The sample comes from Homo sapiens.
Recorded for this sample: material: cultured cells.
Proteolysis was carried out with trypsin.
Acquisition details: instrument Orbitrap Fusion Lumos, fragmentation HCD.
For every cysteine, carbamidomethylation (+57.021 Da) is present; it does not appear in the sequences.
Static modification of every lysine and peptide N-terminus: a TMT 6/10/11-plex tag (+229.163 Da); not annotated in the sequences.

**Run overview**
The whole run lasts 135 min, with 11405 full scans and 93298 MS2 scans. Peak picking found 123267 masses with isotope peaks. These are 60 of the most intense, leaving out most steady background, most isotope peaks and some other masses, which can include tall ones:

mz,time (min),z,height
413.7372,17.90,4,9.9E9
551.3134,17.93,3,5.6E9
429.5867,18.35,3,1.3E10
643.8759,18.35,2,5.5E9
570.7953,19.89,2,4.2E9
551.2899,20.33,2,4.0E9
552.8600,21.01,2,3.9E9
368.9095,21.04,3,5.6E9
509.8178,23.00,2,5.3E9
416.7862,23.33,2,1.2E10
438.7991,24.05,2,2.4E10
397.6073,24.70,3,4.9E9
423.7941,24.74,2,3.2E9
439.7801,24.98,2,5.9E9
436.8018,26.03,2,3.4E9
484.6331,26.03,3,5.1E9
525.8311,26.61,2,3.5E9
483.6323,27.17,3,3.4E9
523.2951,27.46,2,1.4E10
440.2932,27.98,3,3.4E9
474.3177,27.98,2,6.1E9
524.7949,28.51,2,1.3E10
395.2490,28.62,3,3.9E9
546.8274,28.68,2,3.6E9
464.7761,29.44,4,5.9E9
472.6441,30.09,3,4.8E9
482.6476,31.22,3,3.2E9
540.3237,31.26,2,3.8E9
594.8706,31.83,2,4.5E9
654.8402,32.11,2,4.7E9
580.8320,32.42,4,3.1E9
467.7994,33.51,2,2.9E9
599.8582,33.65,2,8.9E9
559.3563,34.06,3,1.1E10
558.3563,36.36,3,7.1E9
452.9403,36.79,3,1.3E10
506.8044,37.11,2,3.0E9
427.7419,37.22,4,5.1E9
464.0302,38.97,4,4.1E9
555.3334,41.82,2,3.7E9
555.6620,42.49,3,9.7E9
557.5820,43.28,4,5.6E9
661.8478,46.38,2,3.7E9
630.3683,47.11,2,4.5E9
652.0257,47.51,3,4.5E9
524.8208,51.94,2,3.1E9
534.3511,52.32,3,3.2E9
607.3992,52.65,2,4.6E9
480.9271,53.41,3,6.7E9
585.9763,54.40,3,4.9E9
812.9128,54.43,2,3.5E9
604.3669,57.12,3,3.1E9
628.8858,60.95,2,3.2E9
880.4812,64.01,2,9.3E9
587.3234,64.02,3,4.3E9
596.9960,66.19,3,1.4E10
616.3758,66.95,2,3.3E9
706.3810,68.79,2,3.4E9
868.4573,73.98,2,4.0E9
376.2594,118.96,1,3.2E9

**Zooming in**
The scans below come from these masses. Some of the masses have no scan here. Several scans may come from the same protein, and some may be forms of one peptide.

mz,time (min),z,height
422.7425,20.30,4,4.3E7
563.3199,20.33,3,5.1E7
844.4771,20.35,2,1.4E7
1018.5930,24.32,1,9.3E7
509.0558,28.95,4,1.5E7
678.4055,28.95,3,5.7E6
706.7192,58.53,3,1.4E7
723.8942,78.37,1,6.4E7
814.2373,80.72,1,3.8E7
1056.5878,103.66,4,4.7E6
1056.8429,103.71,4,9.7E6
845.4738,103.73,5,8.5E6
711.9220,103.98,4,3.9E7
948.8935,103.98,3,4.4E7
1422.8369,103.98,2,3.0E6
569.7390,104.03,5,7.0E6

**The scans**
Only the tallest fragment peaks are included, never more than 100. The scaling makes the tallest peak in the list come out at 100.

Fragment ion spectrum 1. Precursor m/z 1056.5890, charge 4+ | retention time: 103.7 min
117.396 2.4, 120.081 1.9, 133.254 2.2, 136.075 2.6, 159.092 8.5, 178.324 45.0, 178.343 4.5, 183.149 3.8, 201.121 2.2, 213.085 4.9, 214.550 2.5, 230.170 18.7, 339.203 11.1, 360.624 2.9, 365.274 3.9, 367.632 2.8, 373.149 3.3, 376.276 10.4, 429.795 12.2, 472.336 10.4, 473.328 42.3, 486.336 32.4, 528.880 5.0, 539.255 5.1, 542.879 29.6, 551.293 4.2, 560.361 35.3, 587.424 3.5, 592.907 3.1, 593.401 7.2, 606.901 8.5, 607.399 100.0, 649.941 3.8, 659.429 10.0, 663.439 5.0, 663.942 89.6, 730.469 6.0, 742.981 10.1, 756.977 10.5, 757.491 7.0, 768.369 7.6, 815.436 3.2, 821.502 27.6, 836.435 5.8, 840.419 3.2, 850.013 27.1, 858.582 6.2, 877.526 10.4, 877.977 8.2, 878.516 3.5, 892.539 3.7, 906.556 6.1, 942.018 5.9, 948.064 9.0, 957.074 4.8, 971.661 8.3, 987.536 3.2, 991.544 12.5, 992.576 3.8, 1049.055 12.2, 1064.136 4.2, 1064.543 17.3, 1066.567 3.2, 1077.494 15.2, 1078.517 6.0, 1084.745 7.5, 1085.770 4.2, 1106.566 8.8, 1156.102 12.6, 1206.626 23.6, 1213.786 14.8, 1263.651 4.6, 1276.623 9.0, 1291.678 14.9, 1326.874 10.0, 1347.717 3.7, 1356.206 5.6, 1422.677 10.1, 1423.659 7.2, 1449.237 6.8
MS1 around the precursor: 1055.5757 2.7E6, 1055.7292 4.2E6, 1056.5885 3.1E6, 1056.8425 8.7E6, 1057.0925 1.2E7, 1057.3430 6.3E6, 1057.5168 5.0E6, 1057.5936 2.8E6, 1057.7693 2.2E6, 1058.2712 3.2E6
Sequence: KGLTLIELWEGLTVDDVQKSTGCDFAVSPK (confidence 99%)
Matched peaks: imm. F = 120.081 | imm. W = 159.092 | tag ion = 230.170 | WEG internal = 373.149 | y1 = 376.276 | b4 2+ = 429.795 | y2 = 473.328 | b5 2+ = 486.336 | b6 2+ = 542.879 | y3 = 560.361 | b1 = 587.424 | b7 2+ = 607.399 | y4 = 659.429 | b8 2+ = 663.942 | y5 = 730.469 | b9 2+ = 756.977 | b10 2+ = 821.502 | b11 2+ = 850.013 | b4 = 858.582 | y6 = 877.526 | y12 2+ = 877.977 | b12 2+ = 906.556 | y13 2+ = 942.018 | b13-H2O 2+ = 948.064 | b13 2+ = 957.074 | b5 = 971.661 | y14 2+ = 991.544 | y15 2+ = 1049.055 | b15 2+ = 1064.136 | b6 = 1084.745 | y16 2+ = 1106.566 | y17 2+ = 1156.102 | y18 2+ = 1206.626 | b7 = 1213.786 | y20 2+ = 1291.678 | b8 = 1326.874 | y21 2+ = 1356.206 | y22 2+ = 1449.237

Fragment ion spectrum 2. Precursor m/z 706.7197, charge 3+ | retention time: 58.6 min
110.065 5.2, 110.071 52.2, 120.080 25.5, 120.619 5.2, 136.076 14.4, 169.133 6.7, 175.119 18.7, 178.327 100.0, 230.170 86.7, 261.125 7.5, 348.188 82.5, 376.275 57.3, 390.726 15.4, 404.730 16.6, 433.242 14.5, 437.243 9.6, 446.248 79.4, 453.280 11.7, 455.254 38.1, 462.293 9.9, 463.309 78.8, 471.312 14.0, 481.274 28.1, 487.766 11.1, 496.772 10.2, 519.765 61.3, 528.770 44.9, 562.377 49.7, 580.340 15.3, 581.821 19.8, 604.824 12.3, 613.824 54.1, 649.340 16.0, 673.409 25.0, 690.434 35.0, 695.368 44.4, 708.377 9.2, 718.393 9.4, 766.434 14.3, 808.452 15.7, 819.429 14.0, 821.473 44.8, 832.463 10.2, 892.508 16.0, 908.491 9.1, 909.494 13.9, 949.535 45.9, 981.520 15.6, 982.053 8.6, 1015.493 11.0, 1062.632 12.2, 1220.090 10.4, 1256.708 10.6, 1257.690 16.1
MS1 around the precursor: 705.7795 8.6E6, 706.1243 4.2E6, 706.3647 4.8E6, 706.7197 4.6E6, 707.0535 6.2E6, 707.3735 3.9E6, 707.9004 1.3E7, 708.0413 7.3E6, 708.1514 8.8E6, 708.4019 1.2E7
Sequence: GGHVDLTM(+15.99)LGAMQVSK (confidence 99%)
Matched peaks: imm. H = 110.071 | tag ion = 230.170 | M(+15.99)L internal = 261.125 | b5 2+ = 348.188 | y1 = 376.275 | b6 2+ = 404.730 | b7-H2O 2+ = 446.248 | a3 = 453.280 | b7 2+ = 455.254 | y2 = 463.309 | b3 = 481.274 | b8-H2O 2+ = 519.765 | b8 2+ = 528.770 | y3 = 562.377 | b4 = 580.340 | b10-H2O 2+ = 604.824 | b10 2+ = 613.824 | b11 2+ = 649.340 | y4-NH3 = 673.409 | y4 = 690.434 | b5 = 695.368 | b6 = 808.452 | y5 = 821.473 | y6 = 892.508 | b7 = 909.494 | y7 = 949.535

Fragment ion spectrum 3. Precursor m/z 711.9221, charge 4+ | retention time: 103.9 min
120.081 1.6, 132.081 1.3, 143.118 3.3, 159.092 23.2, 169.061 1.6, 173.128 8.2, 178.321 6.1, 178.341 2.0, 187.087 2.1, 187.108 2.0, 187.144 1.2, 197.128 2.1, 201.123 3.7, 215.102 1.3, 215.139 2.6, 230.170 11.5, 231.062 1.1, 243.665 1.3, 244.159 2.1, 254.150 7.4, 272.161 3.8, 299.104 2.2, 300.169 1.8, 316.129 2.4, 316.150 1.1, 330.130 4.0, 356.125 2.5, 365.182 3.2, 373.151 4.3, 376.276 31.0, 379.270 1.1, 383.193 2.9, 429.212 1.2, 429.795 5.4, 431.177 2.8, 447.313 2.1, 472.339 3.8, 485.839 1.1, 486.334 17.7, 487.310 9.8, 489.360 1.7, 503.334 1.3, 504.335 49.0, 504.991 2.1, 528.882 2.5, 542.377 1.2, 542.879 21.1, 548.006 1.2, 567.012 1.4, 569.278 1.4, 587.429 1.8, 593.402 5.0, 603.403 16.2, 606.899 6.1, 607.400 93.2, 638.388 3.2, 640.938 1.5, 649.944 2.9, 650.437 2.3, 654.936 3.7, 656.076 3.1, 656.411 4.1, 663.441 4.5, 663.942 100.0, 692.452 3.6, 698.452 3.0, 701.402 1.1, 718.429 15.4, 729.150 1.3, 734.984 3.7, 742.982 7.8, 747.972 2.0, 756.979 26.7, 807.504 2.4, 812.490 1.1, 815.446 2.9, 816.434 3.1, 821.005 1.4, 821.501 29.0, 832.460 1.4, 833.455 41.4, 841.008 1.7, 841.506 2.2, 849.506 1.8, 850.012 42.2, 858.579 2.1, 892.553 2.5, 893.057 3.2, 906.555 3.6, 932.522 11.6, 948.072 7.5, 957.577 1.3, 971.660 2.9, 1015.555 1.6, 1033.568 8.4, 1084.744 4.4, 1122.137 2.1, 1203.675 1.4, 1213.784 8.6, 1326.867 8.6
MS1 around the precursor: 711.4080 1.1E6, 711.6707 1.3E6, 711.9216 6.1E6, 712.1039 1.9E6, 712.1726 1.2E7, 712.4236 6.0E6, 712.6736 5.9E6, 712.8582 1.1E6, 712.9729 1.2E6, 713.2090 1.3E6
Compared with scan 1, the neutral mass is about 1378.67 Da lighter. Recurring here: that scan's b7 2+, b8, b8 2+, b9 2+, b10 2+, b11 2+, b12 2+ and y1.
Sequence: KGLTLIELWEGLTVDDVQK (confidence 99%)
Matched peaks: imm. W = 159.092 | TV-CO internal = 173.128 | VD-CO internal = 187.108 | LT-CO internal = 187.144 | LT-H2O internal = 197.128 | TV internal = 201.123 | VD internal = 215.102 | LT internal = 215.139 | tag ion = 230.170 | DD internal = 231.062 | y2-NH3 2+ = 244.159 | GLT-H2O internal = 254.150 | GLT internal = 272.161 | LW internal = 300.169 | WE internal = 316.129 | TVD internal = 316.150 | VDD internal = 330.130 | WEG internal = 373.151 | y1 = 376.276 | b3 2+ = 379.270 | ELW internal = 429.212 | b4 2+ = 429.795 | TVDD internal = 431.177 | b5 2+ = 486.334 | y2-NH3 = 487.310 | y2 = 504.335 | b6 2+ = 542.879 | b1 = 587.429 | y3 = 603.403 | b7 2+ = 607.400 | b8-H2O 2+ = 654.936 | b8 2+ = 663.942 | y4-NH3 = 701.402 | y4 = 718.429 | b9-H2O 2+ = 747.972 | b9 2+ = 756.979 | b10-H2O 2+ = 812.490 | y5-H2O = 815.446 | y12 2+ = 816.434 | b10 2+ = 821.501 | y5 = 833.455 | b11-H2O 2+ = 841.008 | b11-NH3 2+ = 841.506 | b11 2+ = 850.012 | b4 = 858.579 | b12 2+ = 906.555 | y6 = 932.522 | b13-H2O 2+ = 948.072 | b5 = 971.660 | y7-H2O = 1015.555 | y7 = 1033.568 | b6 = 1084.744 | y9 = 1203.675 | b7 = 1213.784 | b8 = 1326.867

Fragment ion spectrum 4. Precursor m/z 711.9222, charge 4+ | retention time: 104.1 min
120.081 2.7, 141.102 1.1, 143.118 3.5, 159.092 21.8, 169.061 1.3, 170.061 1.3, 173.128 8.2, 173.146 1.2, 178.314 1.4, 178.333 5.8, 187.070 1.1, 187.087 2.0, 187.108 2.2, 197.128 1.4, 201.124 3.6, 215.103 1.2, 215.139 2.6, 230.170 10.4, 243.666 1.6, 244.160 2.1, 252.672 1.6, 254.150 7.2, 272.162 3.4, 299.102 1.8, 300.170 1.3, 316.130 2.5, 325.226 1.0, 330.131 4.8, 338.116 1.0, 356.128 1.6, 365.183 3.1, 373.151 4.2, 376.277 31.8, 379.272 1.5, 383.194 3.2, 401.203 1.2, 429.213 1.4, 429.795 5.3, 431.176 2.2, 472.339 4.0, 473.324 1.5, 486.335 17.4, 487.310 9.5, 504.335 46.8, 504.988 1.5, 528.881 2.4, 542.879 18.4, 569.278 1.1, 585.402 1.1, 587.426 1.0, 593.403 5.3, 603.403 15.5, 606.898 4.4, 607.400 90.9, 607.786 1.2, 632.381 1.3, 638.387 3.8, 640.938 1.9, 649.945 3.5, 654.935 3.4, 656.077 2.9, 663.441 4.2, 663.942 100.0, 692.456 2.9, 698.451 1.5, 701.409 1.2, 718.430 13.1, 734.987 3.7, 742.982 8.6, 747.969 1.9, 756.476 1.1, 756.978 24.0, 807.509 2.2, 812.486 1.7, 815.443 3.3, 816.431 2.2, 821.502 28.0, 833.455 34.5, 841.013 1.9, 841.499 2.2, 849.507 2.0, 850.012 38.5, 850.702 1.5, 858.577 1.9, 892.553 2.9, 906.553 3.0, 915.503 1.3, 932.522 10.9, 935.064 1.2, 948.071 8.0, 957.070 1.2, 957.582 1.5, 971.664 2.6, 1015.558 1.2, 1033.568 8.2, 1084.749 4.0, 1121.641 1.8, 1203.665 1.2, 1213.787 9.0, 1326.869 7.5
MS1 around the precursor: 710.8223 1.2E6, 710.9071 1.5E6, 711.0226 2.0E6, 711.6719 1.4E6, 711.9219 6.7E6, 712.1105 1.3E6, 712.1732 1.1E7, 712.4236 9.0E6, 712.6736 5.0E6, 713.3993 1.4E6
Same precursor as scan 3 and at about the same time. The peaks in common include that scan's y2, y3, y4, y5, y6, y7, y9 and y12 2+.
Sequence: KGLTLIELWEGLTVDDVQK (confidence 99%)
Matched peaks: imm. W = 159.092 | EG-H2O internal = 169.061 | TV-CO internal = 173.128 | EG internal = 187.070 | VD-CO internal = 187.108 | LT-H2O internal = 197.128 | TV internal = 201.124 | VD internal = 215.103 | LT internal = 215.139 | tag ion = 230.170 | y2-NH3 2+ = 244.160 | y2 2+ = 252.672 | GLT-H2O internal = 254.150 | GLT internal = 272.162 | LW internal = 300.170 | WE internal = 316.130 | VDD internal = 330.131 | WEG internal = 373.151 | y1 = 376.277 | b3 2+ = 379.272 | EGLT internal = 401.203 | ELW internal = 429.213 | b4 2+ = 429.795 | TVDD internal = 431.176 | b5 2+ = 486.335 | y2-NH3 = 487.310 | y2 = 504.335 | b6 2+ = 542.879 | b1 = 587.426 | y3 = 603.403 | b7 2+ = 607.400 | b8-H2O 2+ = 654.935 | b8 2+ = 663.942 | y4-NH3 = 701.409 | y4 = 718.430 | b9-H2O 2+ = 747.969 | b9 2+ = 756.978 | b10-H2O 2+ = 812.486 | y5-H2O = 815.443 | y12 2+ = 816.431 | b10 2+ = 821.502 | y5 = 833.455 | b11-H2O 2+ = 841.013 | b11-NH3 2+ = 841.499 | b11 2+ = 850.012 | b4 = 858.577 | b12 2+ = 906.553 | y6-NH3 = 915.503 | y6 = 932.522 | b13-H2O 2+ = 948.071 | b13 2+ = 957.070 | b5 = 971.664 | y7-H2O = 1015.558 | y7 = 1033.568 | b6 = 1084.749 | b16 2+ = 1121.641 | y9 = 1203.665 | b7 = 1213.787 | b8 = 1326.869

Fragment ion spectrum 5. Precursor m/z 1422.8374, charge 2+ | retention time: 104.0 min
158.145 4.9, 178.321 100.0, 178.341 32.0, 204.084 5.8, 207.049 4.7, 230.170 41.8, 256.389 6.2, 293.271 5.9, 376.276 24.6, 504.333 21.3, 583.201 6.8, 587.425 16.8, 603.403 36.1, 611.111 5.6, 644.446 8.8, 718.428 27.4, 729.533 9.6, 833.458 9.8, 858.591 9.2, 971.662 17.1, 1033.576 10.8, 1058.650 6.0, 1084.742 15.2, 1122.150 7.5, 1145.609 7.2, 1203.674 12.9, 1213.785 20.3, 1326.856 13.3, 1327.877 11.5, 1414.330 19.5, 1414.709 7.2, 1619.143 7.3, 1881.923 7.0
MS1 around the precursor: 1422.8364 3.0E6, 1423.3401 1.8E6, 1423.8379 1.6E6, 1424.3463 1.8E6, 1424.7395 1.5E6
Same neutral mass as scan 4, in a different charge state and at about the same time. Recurring here: scan 4's b8, y1, y2, y3, y4, y5, y7 and y9.
Sequence: KGLTLIELWEGLTVDDVQK (confidence 99%)
Matched peaks: tag ion = 230.170 | y1 = 376.276 | y2 = 504.333 | b1 = 587.425 | y3 = 603.403 | b2 = 644.446 | y4 = 718.428 | a3 = 729.533 | y5 = 833.458 | b4 = 858.591 | b5 = 971.662 | y7 = 1033.576 | b6 = 1084.742 | y9 = 1203.674 | b7 = 1213.785 | b8 = 1326.856 | precursor-NH3 2+ = 1414.330

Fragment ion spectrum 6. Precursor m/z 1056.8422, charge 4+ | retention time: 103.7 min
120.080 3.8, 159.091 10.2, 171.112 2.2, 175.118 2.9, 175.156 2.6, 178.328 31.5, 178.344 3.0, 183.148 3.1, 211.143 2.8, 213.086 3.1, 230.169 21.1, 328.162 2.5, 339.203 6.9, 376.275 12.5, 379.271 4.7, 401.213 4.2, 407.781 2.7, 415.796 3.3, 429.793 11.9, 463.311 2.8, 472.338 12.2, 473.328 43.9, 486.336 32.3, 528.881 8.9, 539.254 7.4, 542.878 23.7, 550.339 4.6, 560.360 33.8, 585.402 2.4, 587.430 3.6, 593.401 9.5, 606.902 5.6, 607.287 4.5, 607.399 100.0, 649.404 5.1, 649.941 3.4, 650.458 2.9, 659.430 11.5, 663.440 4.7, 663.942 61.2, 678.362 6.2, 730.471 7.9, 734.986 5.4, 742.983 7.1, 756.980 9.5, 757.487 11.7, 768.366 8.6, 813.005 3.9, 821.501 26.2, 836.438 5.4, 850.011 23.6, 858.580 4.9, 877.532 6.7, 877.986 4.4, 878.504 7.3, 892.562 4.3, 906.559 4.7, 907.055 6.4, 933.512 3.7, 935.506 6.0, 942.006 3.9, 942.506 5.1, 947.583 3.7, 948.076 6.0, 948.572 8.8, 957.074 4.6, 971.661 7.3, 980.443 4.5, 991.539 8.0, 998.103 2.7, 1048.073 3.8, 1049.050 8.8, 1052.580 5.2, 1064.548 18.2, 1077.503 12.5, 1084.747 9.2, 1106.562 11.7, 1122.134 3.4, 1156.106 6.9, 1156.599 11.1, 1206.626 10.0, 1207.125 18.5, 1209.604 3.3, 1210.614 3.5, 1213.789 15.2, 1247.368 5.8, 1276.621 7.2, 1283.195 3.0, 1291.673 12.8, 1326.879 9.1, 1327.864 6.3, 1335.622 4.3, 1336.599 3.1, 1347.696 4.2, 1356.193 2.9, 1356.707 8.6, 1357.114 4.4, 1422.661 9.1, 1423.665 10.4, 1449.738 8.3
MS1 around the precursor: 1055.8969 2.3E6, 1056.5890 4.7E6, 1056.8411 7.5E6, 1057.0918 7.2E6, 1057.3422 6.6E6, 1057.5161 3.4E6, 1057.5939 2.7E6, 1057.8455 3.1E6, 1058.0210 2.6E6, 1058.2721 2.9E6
Sequence: KGLTLIELWEGLTVDDVQKSTGCDFAVSPK at M+1 (confidence 99%)
Matched peaks: imm. F = 120.080 | imm. W = 159.091 | GL internal = 171.112 | tag ion = 230.169 | y1 = 376.275 | b3 2+ = 379.271 | b4 2+ = 429.793 | y2 = 473.328 | b5 2+ = 486.336 | b6 2+ = 542.878 | y3 = 560.360 | b1 = 587.430 | b7 2+ = 607.399 | y4 = 659.430 | b8 2+ = 663.942 | y5 = 730.471 | b9 2+ = 756.980 | b9 2+ M+1 = 757.487 | b10 2+ = 821.501 | b11 2+ = 850.011 | b4 = 858.580 | y6 = 877.532 | y12 2+ = 877.986 | b12 2+ = 906.559 | b12 2+ M+1 = 907.055 | y13 2+ = 942.006 | y13 2+ M+1 = 942.506 | b13-H2O 2+ = 948.076 | b13-NH3 2+ = 948.572 | b13 2+ = 957.074 | b5 = 971.661 | y14 2+ = 991.539 | b14-NH3 2+ = 998.103 | y15 2+ = 1049.050 | b6 = 1084.747 | y16 2+ = 1106.562 | y17 2+ = 1156.106 | y17 2+ M+1 = 1156.599 | y18 2+ = 1206.626 | y18 2+ M+1 = 1207.125 | y9 = 1209.604 | y9 M+1 = 1210.614 | b7 = 1213.789 | y20 2+ = 1291.673 | b8 = 1326.879 | y21-NH3 2+ = 1347.696 | y21 2+ = 1356.193

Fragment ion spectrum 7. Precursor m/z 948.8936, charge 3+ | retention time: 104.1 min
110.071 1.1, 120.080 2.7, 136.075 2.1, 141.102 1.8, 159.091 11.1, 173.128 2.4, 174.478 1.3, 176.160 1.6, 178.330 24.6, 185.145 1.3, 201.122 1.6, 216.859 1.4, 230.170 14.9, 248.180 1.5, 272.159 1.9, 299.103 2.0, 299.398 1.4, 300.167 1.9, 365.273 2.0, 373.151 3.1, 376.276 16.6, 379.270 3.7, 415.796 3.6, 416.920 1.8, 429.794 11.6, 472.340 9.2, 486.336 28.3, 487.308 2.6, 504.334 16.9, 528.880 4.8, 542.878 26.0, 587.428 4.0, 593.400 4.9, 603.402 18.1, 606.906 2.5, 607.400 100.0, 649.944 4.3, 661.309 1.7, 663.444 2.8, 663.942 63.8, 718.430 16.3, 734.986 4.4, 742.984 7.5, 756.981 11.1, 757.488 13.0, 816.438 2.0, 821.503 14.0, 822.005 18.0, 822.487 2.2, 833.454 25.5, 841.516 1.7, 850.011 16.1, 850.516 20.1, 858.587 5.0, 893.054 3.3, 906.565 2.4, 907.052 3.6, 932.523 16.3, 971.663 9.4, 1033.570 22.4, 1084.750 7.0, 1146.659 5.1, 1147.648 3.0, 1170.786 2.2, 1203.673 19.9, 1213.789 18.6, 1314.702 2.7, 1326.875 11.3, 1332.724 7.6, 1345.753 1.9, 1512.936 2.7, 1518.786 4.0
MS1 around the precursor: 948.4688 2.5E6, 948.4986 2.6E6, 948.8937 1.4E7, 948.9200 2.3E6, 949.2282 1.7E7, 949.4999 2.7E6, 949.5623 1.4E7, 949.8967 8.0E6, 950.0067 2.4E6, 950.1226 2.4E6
The same neutral mass as scan 3, in a different charge state and at about the same time. The peaks in common include that scan's y2, y3, y4, y5, y6, y7, y9 and y12 2+.
Sequence: KGLTLIELWEGLTVDDVQK (confidence 99%)
Matched peaks: imm. W = 159.091 | TV-CO internal = 173.128 | TV internal = 201.122 | tag ion = 230.170 | GLT internal = 272.159 | WEG internal = 373.151 | y1 = 376.276 | b3 2+ = 379.270 | b4 2+ = 429.794 | b5 2+ = 486.336 | y2-NH3 = 487.308 | y2 = 504.334 | b6 2+ = 542.878 | b1 = 587.428 | y3 = 603.402 | b7 2+ = 607.400 | b8 2+ = 663.942 | y4 = 718.430 | b9 2+ = 756.981 | b9 2+ M+1 = 757.488 | y12 2+ = 816.438 | b10 2+ = 821.503 | b10 2+ M+1 = 822.005 | y5 = 833.454 | b11 2+ = 850.011 | b11 2+ M+1 = 850.516 | b4 = 858.587 | y6 = 932.523 | b5 = 971.663 | y7 = 1033.570 | b6 = 1084.750 | y8 = 1146.659 | y9 = 1203.673 | b7 = 1213.789 | y10-H2O = 1314.702 | b8 = 1326.875 | y10 = 1332.724 | y11 = 1518.786

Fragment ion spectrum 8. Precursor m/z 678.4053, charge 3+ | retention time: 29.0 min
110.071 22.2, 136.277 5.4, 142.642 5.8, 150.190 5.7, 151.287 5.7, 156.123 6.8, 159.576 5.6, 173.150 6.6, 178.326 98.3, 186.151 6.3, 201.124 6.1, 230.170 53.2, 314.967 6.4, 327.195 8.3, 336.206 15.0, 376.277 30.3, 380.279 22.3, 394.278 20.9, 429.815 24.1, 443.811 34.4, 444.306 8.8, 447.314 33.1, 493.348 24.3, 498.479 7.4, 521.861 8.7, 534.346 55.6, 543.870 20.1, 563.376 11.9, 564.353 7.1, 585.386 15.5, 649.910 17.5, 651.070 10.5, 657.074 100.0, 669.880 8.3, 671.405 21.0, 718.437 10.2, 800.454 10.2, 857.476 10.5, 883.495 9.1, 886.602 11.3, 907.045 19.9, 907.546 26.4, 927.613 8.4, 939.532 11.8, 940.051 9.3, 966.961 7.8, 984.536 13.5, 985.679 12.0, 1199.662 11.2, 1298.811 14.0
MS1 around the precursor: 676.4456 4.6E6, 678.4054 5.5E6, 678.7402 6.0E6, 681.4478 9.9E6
Sequence: TKVVVTM(+15.99)EHSAK (confidence 99%)
Matched peaks: imm. H = 110.071 | tag ion = 230.170 | y4 2+ = 336.206 | y1 = 376.277 | b3 2+ = 394.278 | b4 2+ = 443.811 | y2 = 447.314 | b5 2+ = 493.348 | y3 = 534.346 | b6 2+ = 543.870 | precursor-CH4SO 3+ = 657.074 | y4 = 671.405 | y5 = 800.454 | y7-CH4SO = 984.536 | b5 = 985.679 | b8-CH4SO = 1298.811

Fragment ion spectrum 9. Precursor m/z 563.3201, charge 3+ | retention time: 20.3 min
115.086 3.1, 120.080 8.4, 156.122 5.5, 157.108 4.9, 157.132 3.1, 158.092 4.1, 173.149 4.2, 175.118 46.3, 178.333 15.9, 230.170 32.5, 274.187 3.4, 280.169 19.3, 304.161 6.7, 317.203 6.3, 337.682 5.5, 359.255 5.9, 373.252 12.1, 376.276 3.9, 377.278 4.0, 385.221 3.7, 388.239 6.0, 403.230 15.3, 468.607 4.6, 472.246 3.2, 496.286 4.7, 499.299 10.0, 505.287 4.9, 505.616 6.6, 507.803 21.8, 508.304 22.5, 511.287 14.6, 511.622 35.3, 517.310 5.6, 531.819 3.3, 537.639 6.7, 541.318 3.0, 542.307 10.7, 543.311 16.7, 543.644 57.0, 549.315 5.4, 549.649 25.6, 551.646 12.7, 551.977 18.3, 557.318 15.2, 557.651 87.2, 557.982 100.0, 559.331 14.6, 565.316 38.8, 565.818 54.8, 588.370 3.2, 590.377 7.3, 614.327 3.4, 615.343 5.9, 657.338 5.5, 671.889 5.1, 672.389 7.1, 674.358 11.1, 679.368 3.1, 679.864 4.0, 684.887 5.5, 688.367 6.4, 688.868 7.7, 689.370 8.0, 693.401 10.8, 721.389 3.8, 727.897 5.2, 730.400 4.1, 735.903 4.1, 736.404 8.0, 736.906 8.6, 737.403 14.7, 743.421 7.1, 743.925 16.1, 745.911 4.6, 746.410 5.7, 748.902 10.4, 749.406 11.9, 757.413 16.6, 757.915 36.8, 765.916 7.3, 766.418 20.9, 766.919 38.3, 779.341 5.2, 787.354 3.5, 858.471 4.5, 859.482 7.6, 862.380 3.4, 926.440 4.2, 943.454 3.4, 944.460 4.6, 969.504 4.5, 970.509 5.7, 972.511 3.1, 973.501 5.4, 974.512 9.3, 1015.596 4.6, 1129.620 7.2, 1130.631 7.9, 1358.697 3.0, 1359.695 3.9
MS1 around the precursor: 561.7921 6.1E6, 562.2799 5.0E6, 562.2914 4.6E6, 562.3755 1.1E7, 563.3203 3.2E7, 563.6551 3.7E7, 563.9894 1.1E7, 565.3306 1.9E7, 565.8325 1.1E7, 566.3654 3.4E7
Sequence: SAKPGDDVRER (confidence 99%)
Matched peaks: y1-H2O = 157.108 | y1-NH3 = 158.092 | y1 = 175.118 | tag ion = 230.170 | y4 2+ = 280.169 | y2 = 304.161 | b1 = 317.203 | y5 2+ = 337.682 | b3 2+ = 373.252 | VRE internal = 385.221 | b2 = 388.239 | b6 2+ = 507.803 | b6 2+ M+1 = 508.304 | y4-H2O = 541.318 | y4-NH3 = 542.307 | precursor-H2O 3+ = 557.318 | precursor-NH3 3+ = 557.651 | precursor-NH3 3+ M+1 = 557.982 | y4 = 559.331 | b7 2+ = 565.316 | y5 = 674.358 | b10-NH3 2+ = 748.902 | b10-NH3 2+ M+1 = 749.406 | y8-NH3 = 926.440 | y8 = 943.454 | b7 = 1129.620 | b7 M+1 = 1130.631

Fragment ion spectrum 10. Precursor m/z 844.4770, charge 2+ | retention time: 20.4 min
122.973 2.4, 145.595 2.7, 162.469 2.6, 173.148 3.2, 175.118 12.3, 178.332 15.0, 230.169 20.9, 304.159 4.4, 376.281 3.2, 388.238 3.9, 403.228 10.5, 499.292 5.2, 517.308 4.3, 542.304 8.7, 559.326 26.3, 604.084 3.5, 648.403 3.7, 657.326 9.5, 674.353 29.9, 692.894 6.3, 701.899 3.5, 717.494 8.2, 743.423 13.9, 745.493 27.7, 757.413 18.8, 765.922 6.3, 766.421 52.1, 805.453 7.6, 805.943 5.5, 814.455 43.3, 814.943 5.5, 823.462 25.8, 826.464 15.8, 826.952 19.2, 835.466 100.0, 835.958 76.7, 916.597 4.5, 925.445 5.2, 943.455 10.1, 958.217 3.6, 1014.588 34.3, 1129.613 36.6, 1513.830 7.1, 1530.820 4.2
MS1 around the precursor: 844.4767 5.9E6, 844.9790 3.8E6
The same neutral mass as scan 9, at another charge and at about the same time. Shared peaks include scan 9's b2, b7, y1, y2, y4, y5 and y8.
Sequence: SAKPGDDVRER (confidence 99%)
Matched peaks: y1 = 175.118 | tag ion = 230.169 | y2 = 304.159 | b2 = 388.238 | b6-NH3 2+ = 499.292 | y4-NH3 = 542.304 | y4 = 559.326 | y5-NH3 = 657.326 | y5 = 674.353 | b9 2+ = 692.894 | a3 = 717.494 | b3 = 745.493 | b10 2+ = 757.413 | precursor-H2O 2+ = 835.466 | precursor-NH3 2+ = 835.958 | y8-H2O = 925.445 | y8 = 943.455 | b6 = 1014.588 | b7 = 1129.613 | b10 = 1513.830

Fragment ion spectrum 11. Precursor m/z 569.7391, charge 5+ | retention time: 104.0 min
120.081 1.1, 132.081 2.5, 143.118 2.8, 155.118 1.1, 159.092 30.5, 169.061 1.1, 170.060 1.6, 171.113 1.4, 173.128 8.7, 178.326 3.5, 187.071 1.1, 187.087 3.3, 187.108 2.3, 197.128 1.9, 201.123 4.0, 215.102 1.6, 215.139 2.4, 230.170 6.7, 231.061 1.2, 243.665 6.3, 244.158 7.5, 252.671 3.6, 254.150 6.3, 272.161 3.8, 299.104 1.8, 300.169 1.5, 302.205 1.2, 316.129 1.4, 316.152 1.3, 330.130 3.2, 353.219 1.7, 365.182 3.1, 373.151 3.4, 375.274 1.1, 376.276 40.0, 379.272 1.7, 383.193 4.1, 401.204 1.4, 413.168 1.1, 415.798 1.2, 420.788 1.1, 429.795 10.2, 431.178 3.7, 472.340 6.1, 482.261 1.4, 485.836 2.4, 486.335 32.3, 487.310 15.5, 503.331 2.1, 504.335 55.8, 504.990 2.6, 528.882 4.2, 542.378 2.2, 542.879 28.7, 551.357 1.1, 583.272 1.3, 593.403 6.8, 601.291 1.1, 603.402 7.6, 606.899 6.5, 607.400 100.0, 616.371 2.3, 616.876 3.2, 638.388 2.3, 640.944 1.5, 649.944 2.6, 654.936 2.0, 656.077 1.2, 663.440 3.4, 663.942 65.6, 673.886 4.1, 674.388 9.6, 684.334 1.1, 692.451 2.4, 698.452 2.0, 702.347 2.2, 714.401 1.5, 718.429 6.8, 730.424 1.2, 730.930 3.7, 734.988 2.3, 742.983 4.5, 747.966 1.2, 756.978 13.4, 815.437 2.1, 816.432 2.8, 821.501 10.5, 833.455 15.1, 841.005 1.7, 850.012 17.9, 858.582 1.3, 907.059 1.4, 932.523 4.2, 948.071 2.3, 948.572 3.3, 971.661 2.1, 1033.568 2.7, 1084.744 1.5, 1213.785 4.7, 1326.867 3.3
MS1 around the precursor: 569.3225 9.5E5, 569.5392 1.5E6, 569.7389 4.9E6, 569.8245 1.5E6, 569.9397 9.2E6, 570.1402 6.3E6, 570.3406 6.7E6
The same neutral mass as scan 7, at another charge and at about the same time. Shared peaks include scan 7's b11 2+, y1, y2, y3, y4, y5, y6 and y7.
Sequence: KGLTLIELWEGLTVDDVQK (confidence 99%)
Matched peaks: GL-CO internal = 143.118 | imm. W = 159.092 | EG-H2O internal = 169.061 | GL internal = 171.113 | TV-CO internal = 173.128 | EG internal = 187.071 | VD-CO internal = 187.108 | LT-H2O internal = 197.128 | TV internal = 201.123 | VD internal = 215.102 | LT internal = 215.139 | tag ion = 230.170 | DD internal = 231.061 | y2-NH3 2+ = 244.158 | y2 2+ = 252.671 | GLT-H2O internal = 254.150 | GLT internal = 272.161 | LW internal = 300.169 | y3 2+ = 302.205 | WE internal = 316.129 | TVD internal = 316.152 | VDD internal = 330.130 | WEG internal = 373.151 | y1 = 376.276 | b3 2+ = 379.272 | EGLT internal = 401.204 | b4-H2O 2+ = 420.788 | b4 2+ = 429.795 | TVDD internal = 431.178 | b5 2+ = 486.335 | y2-NH3 = 487.310 | y2 = 504.335 | b6 2+ = 542.879 | y3 = 603.402 | b7 2+ = 607.400 | b8-H2O 2+ = 654.936 | b8 2+ = 663.942 | y4 = 718.429 | b9-H2O 2+ = 747.966 | b9 2+ = 756.978 | y5-H2O = 815.437 | b10 2+ = 821.501 | y5 = 833.455 | b11-H2O 2+ = 841.005 | b11 2+ = 850.012 | b4 = 858.582 | y6 = 932.523 | b13-H2O 2+ = 948.071 | b13-NH3 2+ = 948.572 | b5 = 971.661 | y7 = 1033.568 | b6 = 1084.744 | b7 = 1213.785 | b8 = 1326.867

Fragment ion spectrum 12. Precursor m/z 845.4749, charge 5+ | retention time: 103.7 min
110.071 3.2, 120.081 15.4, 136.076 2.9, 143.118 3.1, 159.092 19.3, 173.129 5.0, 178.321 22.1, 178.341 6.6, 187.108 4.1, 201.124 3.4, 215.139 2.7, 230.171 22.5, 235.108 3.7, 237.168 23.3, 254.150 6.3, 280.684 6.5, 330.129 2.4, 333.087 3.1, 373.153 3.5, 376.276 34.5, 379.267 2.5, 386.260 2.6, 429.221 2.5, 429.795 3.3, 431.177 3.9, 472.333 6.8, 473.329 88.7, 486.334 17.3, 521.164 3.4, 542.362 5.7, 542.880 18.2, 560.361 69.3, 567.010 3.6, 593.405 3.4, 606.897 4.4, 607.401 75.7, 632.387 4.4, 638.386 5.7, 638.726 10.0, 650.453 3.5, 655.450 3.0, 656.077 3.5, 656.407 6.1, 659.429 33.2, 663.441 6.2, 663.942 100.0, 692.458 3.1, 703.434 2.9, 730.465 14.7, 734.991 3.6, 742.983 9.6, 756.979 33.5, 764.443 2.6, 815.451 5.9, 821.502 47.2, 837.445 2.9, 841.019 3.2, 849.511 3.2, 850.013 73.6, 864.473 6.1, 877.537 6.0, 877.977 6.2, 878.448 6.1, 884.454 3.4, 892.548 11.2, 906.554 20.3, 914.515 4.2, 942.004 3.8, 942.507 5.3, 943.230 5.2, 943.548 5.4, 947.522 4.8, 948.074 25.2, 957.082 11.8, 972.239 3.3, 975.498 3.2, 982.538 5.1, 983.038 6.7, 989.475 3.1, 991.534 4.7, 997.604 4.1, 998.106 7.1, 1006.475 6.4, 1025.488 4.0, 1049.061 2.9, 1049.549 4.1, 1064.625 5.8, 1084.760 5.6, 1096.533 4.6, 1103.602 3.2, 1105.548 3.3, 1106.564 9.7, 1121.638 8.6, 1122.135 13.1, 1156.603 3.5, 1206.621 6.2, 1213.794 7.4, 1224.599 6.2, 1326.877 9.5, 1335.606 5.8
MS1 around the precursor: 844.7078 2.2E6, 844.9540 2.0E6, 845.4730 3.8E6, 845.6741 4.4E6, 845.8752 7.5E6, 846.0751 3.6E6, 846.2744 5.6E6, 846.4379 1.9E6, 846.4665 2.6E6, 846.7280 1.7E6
Same neutral mass as scan 1, in a different charge state and at about the same time. The peaks in common include scan 1's y5, y6, y12 2+, y13 2+, y14 2+, y15 2+, y16 2+ and y18 2+.
Sequence: KGLTLIELWEGLTVDDVQKSTGCDFAVSPK (confidence 99%)
Matched peaks: imm. F = 120.081 | imm. W = 159.092 | TV-CO internal = 173.129 | VS internal = 187.108 | TV internal = 201.124 | LT internal = 215.139 | tag ion = 230.171 | y2 2+ = 237.168 | y3 2+ = 280.684 | VDD internal = 330.129 | GCD internal = 333.087 | WEG internal = 373.153 | y1 = 376.276 | b3 2+ = 379.267 | b4 2+ = 429.795 | TVDD internal = 431.177 | y2 = 473.329 | b5 2+ = 486.334 | b6 2+ = 542.880 | y3 = 560.361 | b7 2+ = 607.401 | y4 = 659.429 | b8 2+ = 663.942 | y5 = 730.465 | b9 2+ = 756.979 | b10 2+ = 821.502 | b11-H2O 2+ = 841.019 | b11 2+ = 850.013 | y6 = 877.537 | y12 2+ = 877.977 | b12 2+ = 906.554 | y13 2+ = 942.004 | y13 2+ M+1 = 942.507 | b13-H2O 2+ = 948.074 | b13 2+ = 957.082 | y14-H2O 2+ = 982.538 | y14-NH3 2+ = 983.038 | y14 2+ = 991.534 | b14-H2O 2+ = 997.604 | b14-NH3 2+ = 998.106 | y15 2+ = 1049.061 | b6 = 1084.760 | y16 2+ = 1106.564 | b16 2+ = 1121.638 | b16 2+ M+1 = 1122.135 | y18 2+ = 1206.621 | b7 = 1213.794 | b8 = 1326.877

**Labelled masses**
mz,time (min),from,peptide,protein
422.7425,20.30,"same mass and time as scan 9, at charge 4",SAKPGDDVRER,OXCT1
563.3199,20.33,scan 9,SAKPGDDVRER,OXCT1
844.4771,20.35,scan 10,SAKPGDDVRER,OXCT1
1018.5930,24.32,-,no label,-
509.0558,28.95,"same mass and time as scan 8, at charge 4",TKVVVTM(+15.99)EHSAK,OXCT1
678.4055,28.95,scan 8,TKVVVTM(+15.99)EHSAK,OXCT1
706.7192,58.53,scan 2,GGHVDLTM(+15.99)LGAMQVSK,OXCT1
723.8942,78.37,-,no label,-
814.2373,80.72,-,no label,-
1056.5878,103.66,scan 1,KGLTLIELWEGLTVDDVQKSTGCDFAVSPK,OXCT1
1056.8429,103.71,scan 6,KGLTLIELWEGLTVDDVQKSTGCDFAVSPK at M+1,OXCT1
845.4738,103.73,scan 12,KGLTLIELWEGLTVDDVQKSTGCDFAVSPK,OXCT1
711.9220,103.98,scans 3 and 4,KGLTLIELWEGLTVDDVQK,OXCT1
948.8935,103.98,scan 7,KGLTLIELWEGLTVDDVQK,OXCT1
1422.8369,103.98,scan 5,KGLTLIELWEGLTVDDVQK,OXCT1
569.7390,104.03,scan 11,KGLTLIELWEGLTVDDVQK,OXCT1

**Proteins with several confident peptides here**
- Scans 1, 2, 3, 4, 5, 6, 7, 8, 9, 10, 11 and 12: 5 peptides of Succinyl-CoA:3-ketoacid coenzyme A transferase 1, mitochondrial (OXCT1, P55809). These scans cover residues 294-304, 391-406, 435-446 and 482-511 of its 520 residues.